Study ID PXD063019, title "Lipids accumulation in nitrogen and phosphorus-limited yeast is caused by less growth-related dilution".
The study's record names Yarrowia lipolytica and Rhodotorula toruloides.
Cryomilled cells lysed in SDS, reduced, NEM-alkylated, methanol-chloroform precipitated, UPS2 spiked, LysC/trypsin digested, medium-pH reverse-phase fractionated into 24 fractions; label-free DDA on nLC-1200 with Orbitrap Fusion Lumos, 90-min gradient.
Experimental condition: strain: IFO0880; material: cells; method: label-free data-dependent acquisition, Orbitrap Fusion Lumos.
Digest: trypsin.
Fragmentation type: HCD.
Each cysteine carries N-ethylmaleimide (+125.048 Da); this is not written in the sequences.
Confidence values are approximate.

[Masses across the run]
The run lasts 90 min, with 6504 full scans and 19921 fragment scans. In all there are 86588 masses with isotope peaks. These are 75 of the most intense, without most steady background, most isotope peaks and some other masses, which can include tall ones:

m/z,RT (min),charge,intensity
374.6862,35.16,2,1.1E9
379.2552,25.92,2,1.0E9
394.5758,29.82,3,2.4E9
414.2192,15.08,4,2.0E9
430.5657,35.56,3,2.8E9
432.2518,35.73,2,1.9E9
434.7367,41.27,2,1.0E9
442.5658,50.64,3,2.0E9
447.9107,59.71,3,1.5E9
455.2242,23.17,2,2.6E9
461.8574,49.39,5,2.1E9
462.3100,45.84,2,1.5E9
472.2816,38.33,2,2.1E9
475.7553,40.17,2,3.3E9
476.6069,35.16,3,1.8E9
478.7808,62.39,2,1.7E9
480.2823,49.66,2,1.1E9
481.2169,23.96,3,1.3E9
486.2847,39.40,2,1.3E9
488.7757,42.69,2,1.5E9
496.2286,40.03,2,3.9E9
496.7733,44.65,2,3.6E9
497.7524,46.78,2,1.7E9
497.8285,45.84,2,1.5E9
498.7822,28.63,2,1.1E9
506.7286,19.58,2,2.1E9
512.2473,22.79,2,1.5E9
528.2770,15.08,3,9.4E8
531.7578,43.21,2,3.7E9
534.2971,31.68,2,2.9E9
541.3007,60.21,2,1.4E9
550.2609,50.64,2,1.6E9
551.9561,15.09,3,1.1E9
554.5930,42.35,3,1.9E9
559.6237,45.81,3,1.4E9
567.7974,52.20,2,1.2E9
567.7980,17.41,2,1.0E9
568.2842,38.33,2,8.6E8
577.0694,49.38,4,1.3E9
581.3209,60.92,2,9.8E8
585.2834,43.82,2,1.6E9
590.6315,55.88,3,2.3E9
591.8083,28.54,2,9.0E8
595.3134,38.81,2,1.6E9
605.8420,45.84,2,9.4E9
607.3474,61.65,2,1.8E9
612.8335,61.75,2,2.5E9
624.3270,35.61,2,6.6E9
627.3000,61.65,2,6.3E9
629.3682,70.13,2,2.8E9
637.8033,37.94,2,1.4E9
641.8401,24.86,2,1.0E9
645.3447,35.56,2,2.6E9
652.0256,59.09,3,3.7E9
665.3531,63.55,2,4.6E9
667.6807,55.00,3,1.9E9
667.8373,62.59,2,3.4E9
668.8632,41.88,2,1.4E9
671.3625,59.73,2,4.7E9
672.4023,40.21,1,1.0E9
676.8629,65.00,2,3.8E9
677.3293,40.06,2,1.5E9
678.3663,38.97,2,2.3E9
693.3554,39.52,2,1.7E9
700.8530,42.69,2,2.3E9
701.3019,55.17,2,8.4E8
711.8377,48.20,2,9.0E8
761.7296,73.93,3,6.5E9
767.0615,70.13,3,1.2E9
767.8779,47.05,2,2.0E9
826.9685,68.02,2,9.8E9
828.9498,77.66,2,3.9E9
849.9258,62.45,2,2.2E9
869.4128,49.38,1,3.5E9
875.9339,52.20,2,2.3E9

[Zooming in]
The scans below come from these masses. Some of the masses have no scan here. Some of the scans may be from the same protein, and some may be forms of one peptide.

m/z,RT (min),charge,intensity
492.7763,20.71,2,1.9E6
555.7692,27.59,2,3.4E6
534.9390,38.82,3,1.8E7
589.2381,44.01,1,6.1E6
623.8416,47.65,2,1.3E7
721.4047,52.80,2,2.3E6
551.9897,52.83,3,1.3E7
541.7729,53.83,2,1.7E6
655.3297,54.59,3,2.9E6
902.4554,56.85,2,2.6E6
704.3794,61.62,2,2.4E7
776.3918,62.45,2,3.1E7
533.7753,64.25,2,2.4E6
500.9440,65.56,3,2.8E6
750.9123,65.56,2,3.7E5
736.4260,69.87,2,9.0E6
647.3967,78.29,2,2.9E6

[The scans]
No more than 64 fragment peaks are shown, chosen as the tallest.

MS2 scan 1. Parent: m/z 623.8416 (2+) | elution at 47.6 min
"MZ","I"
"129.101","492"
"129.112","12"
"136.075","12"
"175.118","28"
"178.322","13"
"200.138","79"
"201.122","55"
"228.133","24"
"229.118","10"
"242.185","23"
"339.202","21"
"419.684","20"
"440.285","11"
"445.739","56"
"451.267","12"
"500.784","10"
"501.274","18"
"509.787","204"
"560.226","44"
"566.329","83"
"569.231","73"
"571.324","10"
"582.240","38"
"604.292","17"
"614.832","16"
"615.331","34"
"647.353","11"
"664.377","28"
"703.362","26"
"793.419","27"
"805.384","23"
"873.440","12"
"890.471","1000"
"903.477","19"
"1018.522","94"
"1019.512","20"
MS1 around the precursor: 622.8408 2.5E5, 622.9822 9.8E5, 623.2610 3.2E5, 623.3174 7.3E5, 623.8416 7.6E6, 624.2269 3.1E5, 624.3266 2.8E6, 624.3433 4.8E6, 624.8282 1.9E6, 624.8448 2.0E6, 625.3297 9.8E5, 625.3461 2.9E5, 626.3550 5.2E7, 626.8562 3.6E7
Sequences that fit:
1. DLKPENVLYR: 0.99
Annotated peaks: Imm-R at 129.112, Imm-Y at 136.075, y1 at 175.118, a2 at 201.122, b2 at 229.118, int(LK) at 242.185, b3-18 at 339.202, y7^2+ at 445.739, y3 at 451.267, y8-18^2+ at 500.784, y8-17^2+ at 501.274, y8^2+ at 509.787, y9^2+ at 566.329, parent-18^2+ at 614.832, parent-17^2+ at 615.331, y5-17 at 647.353, y5 at 664.377, y6 at 793.419, y7-17 at 873.440, y7 at 890.471

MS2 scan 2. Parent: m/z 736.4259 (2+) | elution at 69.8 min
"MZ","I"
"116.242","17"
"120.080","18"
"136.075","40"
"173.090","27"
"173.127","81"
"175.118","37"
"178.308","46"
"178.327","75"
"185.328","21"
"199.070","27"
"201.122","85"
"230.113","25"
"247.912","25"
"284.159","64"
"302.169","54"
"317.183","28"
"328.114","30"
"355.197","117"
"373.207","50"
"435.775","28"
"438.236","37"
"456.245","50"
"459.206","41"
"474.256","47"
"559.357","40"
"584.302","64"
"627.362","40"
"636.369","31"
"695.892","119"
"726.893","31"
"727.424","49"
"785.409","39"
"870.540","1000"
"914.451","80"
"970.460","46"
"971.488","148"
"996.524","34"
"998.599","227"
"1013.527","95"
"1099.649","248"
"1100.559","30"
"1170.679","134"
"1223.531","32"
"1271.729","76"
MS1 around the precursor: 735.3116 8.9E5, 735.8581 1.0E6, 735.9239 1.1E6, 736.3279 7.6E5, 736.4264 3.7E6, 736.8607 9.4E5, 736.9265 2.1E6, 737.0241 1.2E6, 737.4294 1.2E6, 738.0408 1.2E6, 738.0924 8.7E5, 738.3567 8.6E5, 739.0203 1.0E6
Sequences that fit:
1. SLTATQPTLTLLGR: 0.99
Annotated peaks: int(TA) at 173.090, a2 at 173.127, y1 at 175.118, b2 at 201.122, int(TQ) at 230.113, b3-18 at 284.159, b3 at 302.169, b4-18 at 355.197, b4 at 373.207, y8^2+ at 435.775, b5-18 at 456.245, b5 at 474.256, y5 at 559.357, b6-18 at 584.302, y12-18^2+ at 627.362, y12^2+ at 636.369, parent-18^2+ at 727.424, y8 at 870.540, b10-18 at 996.524, y9 at 998.599, y10 at 1099.649, y11 at 1170.679, y12 at 1271.729

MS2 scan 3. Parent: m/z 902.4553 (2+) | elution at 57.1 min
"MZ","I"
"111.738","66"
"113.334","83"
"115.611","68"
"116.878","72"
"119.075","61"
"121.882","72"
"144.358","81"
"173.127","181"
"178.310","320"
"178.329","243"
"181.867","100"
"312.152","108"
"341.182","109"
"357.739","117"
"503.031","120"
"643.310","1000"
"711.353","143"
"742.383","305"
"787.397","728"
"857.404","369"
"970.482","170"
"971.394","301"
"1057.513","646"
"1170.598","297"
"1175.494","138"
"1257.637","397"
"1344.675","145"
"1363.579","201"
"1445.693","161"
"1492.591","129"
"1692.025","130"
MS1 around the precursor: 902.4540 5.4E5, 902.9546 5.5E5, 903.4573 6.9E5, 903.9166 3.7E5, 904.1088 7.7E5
Sequences that fit:
1. SISATSSLSLDVPQNER: 0.99
Annotated peaks: a2 at 173.127, int(DVP) at 312.152, b4-18 at 341.182, y5 at 643.310, y6 at 742.383, y7 at 857.404, y8 at 970.482, y9 at 1057.513, y10 at 1170.598, y11 at 1257.637, y12 at 1344.675, y13 at 1445.693

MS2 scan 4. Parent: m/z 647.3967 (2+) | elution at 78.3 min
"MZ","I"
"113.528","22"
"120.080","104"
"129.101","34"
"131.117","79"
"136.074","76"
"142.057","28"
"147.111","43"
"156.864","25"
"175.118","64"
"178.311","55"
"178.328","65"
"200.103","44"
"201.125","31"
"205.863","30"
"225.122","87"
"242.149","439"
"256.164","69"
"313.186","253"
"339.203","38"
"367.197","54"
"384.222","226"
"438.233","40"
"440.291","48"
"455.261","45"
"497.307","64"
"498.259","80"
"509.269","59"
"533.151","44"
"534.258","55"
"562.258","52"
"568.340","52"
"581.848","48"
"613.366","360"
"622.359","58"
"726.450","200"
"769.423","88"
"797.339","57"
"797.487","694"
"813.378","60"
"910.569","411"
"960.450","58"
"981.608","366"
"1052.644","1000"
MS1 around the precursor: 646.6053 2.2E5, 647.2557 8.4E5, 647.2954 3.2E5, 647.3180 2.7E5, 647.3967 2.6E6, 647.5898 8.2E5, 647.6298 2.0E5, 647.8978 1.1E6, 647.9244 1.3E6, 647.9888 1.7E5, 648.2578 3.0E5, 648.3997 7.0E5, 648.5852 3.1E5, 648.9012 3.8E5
Sequences that fit:
1. IQAAIALPELVR: 0.99
Annotated peaks: y1 at 175.118, int(QA) at 200.103, b2-17 at 225.122, b2 at 242.149, int(AAI) at 256.164, b3 at 313.186, b4-17 at 367.197, b4 at 384.222, b5 at 497.307, b6 at 568.340, y11-18^2+ at 581.848, y5 at 613.366, y6 at 726.450, y7 at 797.487, y8 at 910.569, y9 at 981.608, y10 at 1052.644

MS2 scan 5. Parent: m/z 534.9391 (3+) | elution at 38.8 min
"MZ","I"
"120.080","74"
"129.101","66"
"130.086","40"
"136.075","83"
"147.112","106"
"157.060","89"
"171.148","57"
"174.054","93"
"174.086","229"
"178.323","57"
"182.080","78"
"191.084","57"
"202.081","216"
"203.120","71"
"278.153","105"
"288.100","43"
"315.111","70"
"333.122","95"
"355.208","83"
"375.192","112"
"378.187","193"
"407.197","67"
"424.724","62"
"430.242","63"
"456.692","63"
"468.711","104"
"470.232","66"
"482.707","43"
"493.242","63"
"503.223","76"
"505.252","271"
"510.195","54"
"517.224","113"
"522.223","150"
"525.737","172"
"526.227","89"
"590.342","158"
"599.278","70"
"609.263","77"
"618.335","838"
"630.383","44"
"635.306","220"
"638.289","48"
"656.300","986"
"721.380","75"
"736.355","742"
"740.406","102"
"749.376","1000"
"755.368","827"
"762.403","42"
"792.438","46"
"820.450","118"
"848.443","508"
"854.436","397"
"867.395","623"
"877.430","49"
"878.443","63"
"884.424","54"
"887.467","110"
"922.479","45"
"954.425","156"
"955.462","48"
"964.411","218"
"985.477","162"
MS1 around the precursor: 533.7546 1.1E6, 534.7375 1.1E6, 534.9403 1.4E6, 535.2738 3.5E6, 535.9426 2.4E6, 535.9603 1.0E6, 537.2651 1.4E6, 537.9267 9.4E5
Sequences that fit:
1. RGYGAIMVVGEDHAK: 0.99
Annotated peaks: y1-18 at 129.101, y1-17 at 130.086, Imm-Y at 136.075, y1 at 147.112, y3 at 355.208, b7^2+ at 375.192, y7^2+ at 378.187, b8^2+ at 424.724, y4 at 470.232, y9^2+ at 493.242, b5 at 505.252, a6 at 590.342, y5 at 599.278, b6 at 618.335, y6-18 at 638.289, y6 at 656.300, a7 at 721.380, b7 at 749.376, y7 at 755.368, a8 at 820.450, b8 at 848.443, y8 at 854.436, y9 at 985.477

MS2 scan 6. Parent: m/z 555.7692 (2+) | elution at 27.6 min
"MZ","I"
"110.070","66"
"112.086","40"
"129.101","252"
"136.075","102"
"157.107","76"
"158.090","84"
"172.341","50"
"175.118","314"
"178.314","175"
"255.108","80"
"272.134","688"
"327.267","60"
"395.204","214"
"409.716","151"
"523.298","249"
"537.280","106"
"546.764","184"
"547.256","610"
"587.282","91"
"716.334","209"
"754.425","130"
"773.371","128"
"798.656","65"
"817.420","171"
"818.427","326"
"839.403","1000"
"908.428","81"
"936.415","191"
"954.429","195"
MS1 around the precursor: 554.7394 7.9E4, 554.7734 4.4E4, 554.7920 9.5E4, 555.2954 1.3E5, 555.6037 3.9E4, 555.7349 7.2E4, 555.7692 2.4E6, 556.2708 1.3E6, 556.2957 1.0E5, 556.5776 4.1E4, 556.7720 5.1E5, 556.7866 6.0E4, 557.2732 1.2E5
Sequences that fit:
1. RDPAFEGYR: 0.99
Annotated peaks: Imm-R-17 at 112.086, Imm-Y at 136.075, y1-18 at 157.107, y1-17 at 158.090, y1 at 175.118, b2-17 at 255.108, b2 at 272.134, y3 at 395.204, parent-18^2+ at 546.764, parent-17^2+ at 547.256, b5 at 587.282, b6 at 716.334, y7 at 839.403, a8 at 908.428, b8 at 936.415, y8 at 954.429

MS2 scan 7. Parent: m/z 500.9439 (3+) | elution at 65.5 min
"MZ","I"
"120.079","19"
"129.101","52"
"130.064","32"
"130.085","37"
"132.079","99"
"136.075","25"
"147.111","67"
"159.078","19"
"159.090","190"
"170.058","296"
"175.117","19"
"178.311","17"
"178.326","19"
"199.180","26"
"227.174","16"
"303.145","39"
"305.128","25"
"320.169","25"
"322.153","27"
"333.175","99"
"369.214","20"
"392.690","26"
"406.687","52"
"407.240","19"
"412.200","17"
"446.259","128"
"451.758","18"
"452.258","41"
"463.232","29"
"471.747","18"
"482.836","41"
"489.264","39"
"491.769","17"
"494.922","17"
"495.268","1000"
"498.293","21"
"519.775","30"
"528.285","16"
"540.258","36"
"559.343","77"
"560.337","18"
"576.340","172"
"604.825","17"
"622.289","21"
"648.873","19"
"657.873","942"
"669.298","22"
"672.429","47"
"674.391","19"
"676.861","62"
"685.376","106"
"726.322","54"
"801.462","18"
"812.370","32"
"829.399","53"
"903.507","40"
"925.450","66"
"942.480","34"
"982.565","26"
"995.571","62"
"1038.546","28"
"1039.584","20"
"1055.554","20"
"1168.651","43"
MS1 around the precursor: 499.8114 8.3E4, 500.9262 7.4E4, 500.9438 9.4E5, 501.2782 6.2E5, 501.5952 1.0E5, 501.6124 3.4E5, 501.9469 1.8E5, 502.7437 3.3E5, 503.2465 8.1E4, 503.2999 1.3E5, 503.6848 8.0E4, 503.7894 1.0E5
Sequences that fit:
1. WYRPPELLLGEK: 0.99
Annotated peaks: y1-18 at 129.101, y1-17 at 130.085, Imm-Y at 136.075, y1 at 147.111, Imm-W at 159.090, int(LL-28) at 199.180, int(LL) at 227.174, int(YR) at 320.169, a2 at 322.153, y3 at 333.175, b6-17^2+ at 406.687, y4 at 446.259, b7-17^2+ at 463.232, b7^2+ at 471.747, parent-17^3+ at 495.268, y9^2+ at 498.293, b8-17^2+ at 519.775, b8^2+ at 528.285, y5 at 559.343, y10^2+ at 576.340, b10-17^2+ at 604.825, y11-18^2+ at 648.873, y11^2+ at 657.873, y6 at 672.429, y7 at 801.462, b6-17 at 812.370, b6 at 829.399, b7-17 at 925.450, b7 at 942.480, y9 at 995.571, b8-17 at 1038.546, b8 at 1055.554, b9 at 1168.651

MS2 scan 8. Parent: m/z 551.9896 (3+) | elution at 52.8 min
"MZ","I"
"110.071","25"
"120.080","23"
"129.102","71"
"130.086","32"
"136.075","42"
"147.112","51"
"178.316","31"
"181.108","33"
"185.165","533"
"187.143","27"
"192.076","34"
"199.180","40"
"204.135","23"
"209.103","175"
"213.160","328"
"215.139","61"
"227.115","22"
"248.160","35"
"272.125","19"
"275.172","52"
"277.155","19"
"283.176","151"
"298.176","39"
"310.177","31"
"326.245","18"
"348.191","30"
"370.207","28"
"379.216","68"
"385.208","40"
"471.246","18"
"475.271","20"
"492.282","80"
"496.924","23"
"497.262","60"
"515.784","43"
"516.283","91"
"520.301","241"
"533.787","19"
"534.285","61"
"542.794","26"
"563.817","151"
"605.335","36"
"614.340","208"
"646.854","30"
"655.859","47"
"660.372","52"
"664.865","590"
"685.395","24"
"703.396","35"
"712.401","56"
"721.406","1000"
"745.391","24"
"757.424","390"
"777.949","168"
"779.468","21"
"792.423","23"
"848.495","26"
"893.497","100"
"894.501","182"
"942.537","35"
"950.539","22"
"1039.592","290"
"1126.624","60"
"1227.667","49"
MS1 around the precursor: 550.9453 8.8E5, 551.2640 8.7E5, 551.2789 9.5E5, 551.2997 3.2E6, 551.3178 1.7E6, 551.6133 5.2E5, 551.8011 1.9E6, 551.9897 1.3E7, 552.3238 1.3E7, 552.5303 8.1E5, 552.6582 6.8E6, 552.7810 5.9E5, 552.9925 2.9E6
Sequences that fit:
1. VLITTSPGKPPAPFTK: 0.99
Annotated peaks: Imm-F at 120.080, y1-18 at 129.102, y1-17 at 130.086, y1 at 147.112, a2 at 185.165, int(IT-28) at 187.143, b2 at 213.160, int(IT) at 215.139, y2 at 248.160, int(PGK) at 283.176, b3 at 326.245, y7-18^2+ at 370.207, y7^2+ at 379.216, y4 at 492.282, y10^2+ at 520.301, y11^2+ at 563.817, y12-18^2+ at 605.335, y12^2+ at 614.340, y13-18^2+ at 655.859, y6 at 660.372, y13^2+ at 664.865, y14-18^2+ at 712.401, y14^2+ at 721.406, y7 at 757.424, y15^2+ at 777.949, y9 at 942.537, y10 at 1039.592, y11 at 1126.624, y12 at 1227.667

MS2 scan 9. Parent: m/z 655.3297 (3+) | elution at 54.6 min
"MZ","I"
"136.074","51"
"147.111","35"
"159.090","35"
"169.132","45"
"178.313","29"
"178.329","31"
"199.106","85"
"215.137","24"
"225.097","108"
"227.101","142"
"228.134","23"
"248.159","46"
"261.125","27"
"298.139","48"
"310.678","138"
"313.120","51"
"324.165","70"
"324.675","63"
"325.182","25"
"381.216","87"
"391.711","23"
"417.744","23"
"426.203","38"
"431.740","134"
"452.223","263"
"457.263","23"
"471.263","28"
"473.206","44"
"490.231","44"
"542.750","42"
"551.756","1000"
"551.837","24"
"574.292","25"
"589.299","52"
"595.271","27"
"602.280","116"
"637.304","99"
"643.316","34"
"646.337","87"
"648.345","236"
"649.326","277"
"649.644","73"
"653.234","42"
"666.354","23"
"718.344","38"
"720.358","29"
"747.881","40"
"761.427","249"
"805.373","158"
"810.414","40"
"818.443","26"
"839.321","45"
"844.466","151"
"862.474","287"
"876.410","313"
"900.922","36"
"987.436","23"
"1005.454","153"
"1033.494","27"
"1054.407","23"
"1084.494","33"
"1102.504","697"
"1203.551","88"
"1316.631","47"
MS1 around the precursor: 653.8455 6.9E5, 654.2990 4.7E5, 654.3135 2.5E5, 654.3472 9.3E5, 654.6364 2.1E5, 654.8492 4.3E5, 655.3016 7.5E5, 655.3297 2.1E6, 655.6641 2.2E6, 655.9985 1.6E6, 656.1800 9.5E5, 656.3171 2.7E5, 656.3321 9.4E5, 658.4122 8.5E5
Sequences that fit:
1. SHVQPVLTPEASECITK: 0.99
Annotated peaks: y1 at 147.111, int(TP) at 199.106, int(LT) at 215.137, b2 at 225.097, int(PE) at 227.101, int(VQ) at 228.134, y2 at 248.159, int(PEA) at 298.139, b3 at 324.165, b6^2+ at 324.675, b7^2+ at 381.216, b8^2+ at 431.740, b4 at 452.223, b9-18^2+ at 471.263, y9-18^2+ at 542.750, y9^2+ at 551.756, y4 at 589.299, y10^2+ at 602.280, b6 at 648.345, parent-18^3+ at 649.326, y5 at 718.344, y13-18^2+ at 747.881, b7 at 761.427, y6 at 805.373, b8-18 at 844.466, b8 at 862.474, y7 at 876.410, b16-17^2+ at 900.922, y8-18 at 987.436, y8 at 1005.454, y9-18 at 1084.494, y9 at 1102.504, y10 at 1203.551, y11 at 1316.631

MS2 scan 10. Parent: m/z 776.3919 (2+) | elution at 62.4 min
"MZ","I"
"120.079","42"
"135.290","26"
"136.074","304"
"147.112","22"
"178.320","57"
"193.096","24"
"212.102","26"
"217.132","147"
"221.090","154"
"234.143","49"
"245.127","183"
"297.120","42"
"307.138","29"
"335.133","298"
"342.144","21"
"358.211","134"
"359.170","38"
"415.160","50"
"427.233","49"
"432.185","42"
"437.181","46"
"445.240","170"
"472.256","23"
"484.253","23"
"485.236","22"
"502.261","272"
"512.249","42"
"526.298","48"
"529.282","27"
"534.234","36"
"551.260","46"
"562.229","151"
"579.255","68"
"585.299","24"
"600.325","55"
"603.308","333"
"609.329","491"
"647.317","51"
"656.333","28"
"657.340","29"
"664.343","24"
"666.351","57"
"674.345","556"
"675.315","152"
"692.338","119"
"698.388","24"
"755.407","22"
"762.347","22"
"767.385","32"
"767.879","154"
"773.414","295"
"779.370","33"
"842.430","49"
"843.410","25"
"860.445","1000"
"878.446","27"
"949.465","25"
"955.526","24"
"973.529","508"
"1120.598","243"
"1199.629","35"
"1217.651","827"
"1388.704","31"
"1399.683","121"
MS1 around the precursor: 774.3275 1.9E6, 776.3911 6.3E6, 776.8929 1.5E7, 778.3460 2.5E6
Sequences that fit:
1. YGNPFLSVATGPNSK: 0.99
Annotated peaks: Imm-F at 120.079, Imm-Y at 136.074, y1 at 147.112, a2 at 193.096, int(NP) at 212.102, int(PF-28) at 217.132, b2 at 221.090, y2 at 234.143, int(PF) at 245.127, a3 at 307.138, b3 at 335.133, int(PFL) at 358.211, int(NPF) at 359.170, b4-17 at 415.160, y4-18 at 427.233, b4 at 432.185, y4 at 445.240, int(NPFL) at 472.256, y5-18 at 484.253, y5-17 at 485.236, y5 at 502.261, a5 at 551.260, b5-17 at 562.229, b5 at 579.255, y6-18 at 585.299, y12-18^2+ at 600.325, y6 at 603.308, y12^2+ at 609.329, y7-18 at 656.333, y13-18^2+ at 657.340, a6 at 664.343, y13^2+ at 666.351, y7 at 674.345, b6-17 at 675.315, b6 at 692.338, y8-18 at 755.407, b7-17 at 762.347, parent-18^2+ at 767.385, parent-17^2+ at 767.879, y8 at 773.414, b7 at 779.370, y9-18 at 842.430, y9-17 at 843.410, y9 at 860.445, b8 at 878.446, y10-18 at 955.526, y10 at 973.529, y11 at 1120.598, y12-18 at 1199.629, y12 at 1217.651, y14 at 1388.704

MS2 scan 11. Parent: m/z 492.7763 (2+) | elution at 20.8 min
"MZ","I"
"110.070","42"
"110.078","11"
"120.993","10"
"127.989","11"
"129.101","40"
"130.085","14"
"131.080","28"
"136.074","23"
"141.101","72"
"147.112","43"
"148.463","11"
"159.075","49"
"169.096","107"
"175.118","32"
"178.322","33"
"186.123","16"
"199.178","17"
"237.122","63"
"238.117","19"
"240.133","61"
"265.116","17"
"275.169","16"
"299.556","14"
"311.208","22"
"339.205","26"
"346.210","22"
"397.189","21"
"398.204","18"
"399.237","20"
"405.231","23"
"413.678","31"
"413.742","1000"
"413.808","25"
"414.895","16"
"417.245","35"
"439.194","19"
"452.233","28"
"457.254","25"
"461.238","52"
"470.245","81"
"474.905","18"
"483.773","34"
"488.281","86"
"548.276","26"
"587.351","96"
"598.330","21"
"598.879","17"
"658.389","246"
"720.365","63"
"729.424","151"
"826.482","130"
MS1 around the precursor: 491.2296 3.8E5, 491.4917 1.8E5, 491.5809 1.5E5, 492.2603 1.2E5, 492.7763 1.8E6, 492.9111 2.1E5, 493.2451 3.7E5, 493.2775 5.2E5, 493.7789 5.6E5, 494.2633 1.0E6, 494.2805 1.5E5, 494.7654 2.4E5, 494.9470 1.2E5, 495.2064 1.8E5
Sequences that fit:
1. ASPAAVAAAQK: 0.99
Annotated peaks: y1-18 at 129.101, y1-17 at 130.085, a2 at 131.080, int(PA-28) at 141.101, y1 at 147.112, b2 at 159.075, int(PA) at 169.096, b3-18 at 238.117, int(PAA) at 240.133, y2 at 275.169, int(PAAV) at 339.205, y3 at 346.210, b5 at 398.204, y4-18 at 399.237, y9-17^2+ at 405.231, y9^2+ at 413.742, y4 at 417.245, y10^2+ at 457.254, parent-18^2+ at 483.773, y5 at 488.281, y6 at 587.351, y7 at 658.389, y8 at 729.424, y9 at 826.482

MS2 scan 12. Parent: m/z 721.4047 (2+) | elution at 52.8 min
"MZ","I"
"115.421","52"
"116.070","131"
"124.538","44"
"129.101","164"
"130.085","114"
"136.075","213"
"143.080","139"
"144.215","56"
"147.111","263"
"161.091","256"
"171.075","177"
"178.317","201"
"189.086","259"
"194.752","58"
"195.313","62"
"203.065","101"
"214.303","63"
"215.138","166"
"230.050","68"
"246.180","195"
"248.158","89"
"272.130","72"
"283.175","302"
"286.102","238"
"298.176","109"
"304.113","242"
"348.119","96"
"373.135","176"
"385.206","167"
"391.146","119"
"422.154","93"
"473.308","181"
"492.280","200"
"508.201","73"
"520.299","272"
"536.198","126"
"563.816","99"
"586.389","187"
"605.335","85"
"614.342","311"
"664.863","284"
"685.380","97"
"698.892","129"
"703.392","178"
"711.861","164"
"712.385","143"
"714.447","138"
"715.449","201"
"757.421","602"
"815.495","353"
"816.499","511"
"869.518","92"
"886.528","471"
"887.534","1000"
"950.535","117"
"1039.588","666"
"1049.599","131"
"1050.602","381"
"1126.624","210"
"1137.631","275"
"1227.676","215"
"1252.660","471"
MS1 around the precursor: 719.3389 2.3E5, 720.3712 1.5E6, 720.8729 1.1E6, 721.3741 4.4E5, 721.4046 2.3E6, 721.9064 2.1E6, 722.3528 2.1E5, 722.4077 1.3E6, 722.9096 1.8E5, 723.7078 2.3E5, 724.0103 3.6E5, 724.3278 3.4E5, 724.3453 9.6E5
Compared with scan 8, this peptide measures about 212.15 Da lighter. The two peak together, so the shorter may have broken off the longer in the ion source. The peaks in common include that scan's y7, y10, y10^2+, y11, y11^2+, y12, y12^2+ and y13^2+.
Sequences that fit:
1. ITTSPGKPPAPFTK: 0.99
Annotated peaks: y1-18 at 129.101, y1-17 at 130.085, y1 at 147.111, b2 at 215.138, y2 at 248.158, int(PGK) at 283.175, b3-18 at 298.176, b4-18 at 385.206, y4 at 492.280, y10^2+ at 520.299, y11^2+ at 563.816, y12-18^2+ at 605.335, y12^2+ at 614.342, y13^2+ at 664.863, b7 at 685.380, y7 at 757.421, b10 at 950.535, y10 at 1039.588, y11 at 1126.624, y12 at 1227.676

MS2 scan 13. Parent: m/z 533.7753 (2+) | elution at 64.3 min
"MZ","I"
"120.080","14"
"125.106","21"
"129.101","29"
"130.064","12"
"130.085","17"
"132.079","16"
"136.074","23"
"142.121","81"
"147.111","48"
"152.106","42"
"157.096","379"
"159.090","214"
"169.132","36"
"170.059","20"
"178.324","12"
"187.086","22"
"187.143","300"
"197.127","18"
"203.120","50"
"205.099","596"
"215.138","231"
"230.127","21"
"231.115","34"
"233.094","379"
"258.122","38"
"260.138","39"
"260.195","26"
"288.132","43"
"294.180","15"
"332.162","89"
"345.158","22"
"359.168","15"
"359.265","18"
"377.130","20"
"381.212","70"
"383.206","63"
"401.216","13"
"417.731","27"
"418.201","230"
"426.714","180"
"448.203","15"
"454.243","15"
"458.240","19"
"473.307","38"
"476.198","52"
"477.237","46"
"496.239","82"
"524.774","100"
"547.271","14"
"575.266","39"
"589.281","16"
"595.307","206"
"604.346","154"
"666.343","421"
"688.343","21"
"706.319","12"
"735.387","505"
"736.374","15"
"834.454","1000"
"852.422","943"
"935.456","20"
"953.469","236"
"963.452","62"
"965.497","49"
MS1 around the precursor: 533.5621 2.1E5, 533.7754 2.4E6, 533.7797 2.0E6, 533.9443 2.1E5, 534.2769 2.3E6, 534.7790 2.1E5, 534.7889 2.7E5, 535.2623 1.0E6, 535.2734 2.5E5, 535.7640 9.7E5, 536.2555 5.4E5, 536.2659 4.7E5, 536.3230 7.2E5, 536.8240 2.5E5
Sequences that fit:
1. TMVMMNVLK: 0.99
Annotated peaks: y1-18 at 129.101, y1-17 at 130.085, y1 at 147.111, int(MV-28) at 203.120, a2 at 205.099, int(MV) at 231.115, b2 at 233.094, y2 at 260.195, b3 at 332.162, int(MNV) at 345.158, y3 at 359.265, int(MMN) at 377.130, y7^2+ at 417.731, int(MNVL) at 458.240, y4 at 473.307, int(VMMN) at 476.198, parent-18^2+ at 524.774, y5 at 604.346, y6 at 735.387, y7 at 834.454, y8 at 965.497

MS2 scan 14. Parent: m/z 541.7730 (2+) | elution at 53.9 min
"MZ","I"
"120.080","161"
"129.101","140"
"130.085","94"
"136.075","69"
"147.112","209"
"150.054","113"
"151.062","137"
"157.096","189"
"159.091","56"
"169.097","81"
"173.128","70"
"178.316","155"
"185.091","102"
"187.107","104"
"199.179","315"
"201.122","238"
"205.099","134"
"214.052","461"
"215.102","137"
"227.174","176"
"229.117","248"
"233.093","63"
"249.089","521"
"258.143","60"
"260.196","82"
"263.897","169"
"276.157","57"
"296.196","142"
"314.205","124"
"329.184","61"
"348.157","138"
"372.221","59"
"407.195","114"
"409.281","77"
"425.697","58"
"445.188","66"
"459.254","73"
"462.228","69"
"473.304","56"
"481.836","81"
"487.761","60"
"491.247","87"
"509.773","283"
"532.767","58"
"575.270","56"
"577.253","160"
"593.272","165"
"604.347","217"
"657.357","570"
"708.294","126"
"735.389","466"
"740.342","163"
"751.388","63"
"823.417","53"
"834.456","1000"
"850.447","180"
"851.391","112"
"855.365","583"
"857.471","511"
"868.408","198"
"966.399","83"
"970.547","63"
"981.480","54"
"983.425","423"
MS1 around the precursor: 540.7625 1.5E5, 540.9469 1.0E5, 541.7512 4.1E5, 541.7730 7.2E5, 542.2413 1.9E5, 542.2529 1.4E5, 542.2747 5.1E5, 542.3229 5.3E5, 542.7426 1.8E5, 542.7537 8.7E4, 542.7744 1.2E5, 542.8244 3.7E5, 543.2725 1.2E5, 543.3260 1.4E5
Relative to scan 13, the neutral mass is about 16.00 Da heavier. Recurring here: scan 13's y1, y2, y4, y5, y6 and y7. Moved by the same mass: that scan's b2 to 249.089, b3 to 348.157, y8 to 981.480.
Sequences that fit:
1. TM[Oxidation]VMMNVLK: 0.99
Annotated peaks: y1-18 at 129.101, y1-17 at 130.085, y1 at 147.112, b2-64 at 185.091, b2 at 249.089, y2 at 260.196, b3 at 348.157, y4 at 473.304, y8^2+ at 491.247, parent-64^2+ at 509.773, parent-18^2+ at 532.767, y5 at 604.347, y6 at 735.389, y7 at 834.456, y8 at 981.480

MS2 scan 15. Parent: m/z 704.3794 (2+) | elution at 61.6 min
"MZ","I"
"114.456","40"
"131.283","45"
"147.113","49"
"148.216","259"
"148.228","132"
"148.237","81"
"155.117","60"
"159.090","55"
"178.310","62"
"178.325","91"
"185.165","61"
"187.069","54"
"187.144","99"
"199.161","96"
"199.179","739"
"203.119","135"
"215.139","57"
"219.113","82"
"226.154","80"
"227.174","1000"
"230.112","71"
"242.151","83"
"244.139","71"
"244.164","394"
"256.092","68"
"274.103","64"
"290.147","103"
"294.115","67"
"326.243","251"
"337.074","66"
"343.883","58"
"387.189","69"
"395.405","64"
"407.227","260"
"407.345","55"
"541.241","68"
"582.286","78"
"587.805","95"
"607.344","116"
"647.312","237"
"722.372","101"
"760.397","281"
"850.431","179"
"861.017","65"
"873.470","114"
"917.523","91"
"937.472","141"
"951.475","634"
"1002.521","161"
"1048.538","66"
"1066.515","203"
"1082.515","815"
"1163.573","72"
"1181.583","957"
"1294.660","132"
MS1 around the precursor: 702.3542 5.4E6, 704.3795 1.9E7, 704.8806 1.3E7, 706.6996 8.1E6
Sequences that fit:
1. ILVMTQDSIYPK: 0.99
Annotated peaks: y1 at 147.113, a2 at 199.179, y2-18 at 226.154, b2 at 227.174, int(TQ) at 230.112, y2 at 244.164, b3 at 326.243, y3 at 407.227, y10-18^2+ at 582.286, y5 at 607.344, y6 at 722.372, y7 at 850.431, y8 at 951.475, y9 at 1082.515, y10-18 at 1163.573, y10 at 1181.583, y11 at 1294.660

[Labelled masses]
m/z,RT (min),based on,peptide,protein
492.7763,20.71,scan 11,ASPAAVAAAQK,Nonsense-mediated mRNA decay protein (A0A511KA65)
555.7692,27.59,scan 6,RDPAFEGYR,Proteophosphoglycan ppg4 (A0A2T0AD27)
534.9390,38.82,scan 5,RGYGAIMVVGEDHAK,Anticodon-binding protein (A0A2T0AGE8)
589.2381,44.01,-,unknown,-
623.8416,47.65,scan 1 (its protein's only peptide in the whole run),DLKPENVLYR,BY PROTMAP: gi|472586733|gb|EMS24252.1| calcium calmodulin-dependent protein kinase [Rhodosporidium toruloides NP11] gi|647398146|emb|CDR41773.1| RHTO0S06e06018g1_1 [Rhodosporidium toruloides] (A0A0K3CC31) (rests on one peptide)
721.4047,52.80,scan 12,ITTSPGKPPAPFTK,Anticodon-binding protein (A0A2T0AGE8)
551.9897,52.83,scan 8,VLITTSPGKPPAPFTK,Anticodon-binding protein (A0A2T0AGE8)
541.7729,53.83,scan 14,TM[Oxidation]VMMNVLK,Nonsense-mediated mRNA decay protein (A0A511KA65)
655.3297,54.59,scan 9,SHVQPVLTPEASECITK,D-fructose-6-phosphate amidotransferase (A0A511KC35)
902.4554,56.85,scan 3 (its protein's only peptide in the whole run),SISATSSLSLDVPQNER,BY PROTMAP: gi|472584037|gb|EMS21653.1| L-arabinokinase [Rhodosporidium toruloides NP11] gi|647400321|emb|CDR45695.1| RHTO0S11e03422g1_1 [Rhodosporidium toruloides] (A0A0K3CF54) (rests on one peptide)
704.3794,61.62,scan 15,ILVMTQDSIYPK,D-fructose-6-phosphate amidotransferase (A0A511KC35)
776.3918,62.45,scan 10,YGNPFLSVATGPNSK,Proteophosphoglycan ppg4 (A0A2T0AD27)
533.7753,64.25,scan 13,TMVMMNVLK,Nonsense-mediated mRNA decay protein (A0A511KA65)
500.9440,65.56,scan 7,WYRPPELLLGEK,[RNA-polymerase]-subunit kinase (A0A061AUW9)
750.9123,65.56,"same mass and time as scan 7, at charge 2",WYRPPELLLGEK,[RNA-polymerase]-subunit kinase (A0A061AUW9)
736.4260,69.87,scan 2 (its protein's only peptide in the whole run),SLTATQPTLTLLGR,Sodium/hydrogen exchanger family-domain containing protein (A0A2S9ZWG8) (rests on one peptide)
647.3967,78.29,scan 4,IQAAIALPELVR,Nonsense-mediated mRNA decay protein (A0A511KA65)

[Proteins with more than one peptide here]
- Scans 4, 11, 13 and 14: 3 peptides of Nonsense-mediated mRNA decay protein (Rt10032_c02g0863, A0A511KA65). These scans cover residues 81-91, 552-563 and 650-658 of its 1078 residues.
- Scans 5, 8 and 12: 3 peptides of Anticodon-binding protein (AAT19DRAFT_12507, A0A2T0AGE8). These scans cover residues 140-155 and 193-207 of its 553 residues.
- Scans 6 and 10: 2 peptides of Proteophosphoglycan ppg4 (AAT19DRAFT_12934, A0A2T0AD27). These scans cover residues 335-349 and 371-379 of its 1235 residues.
- Scans 9 and 15: 2 peptides of D-fructose-6-phosphate amidotransferase (Rt10032_c03g1513, A0A511KC35). These scans cover residues 609-625 and 1558-1569 of its 1649 residues.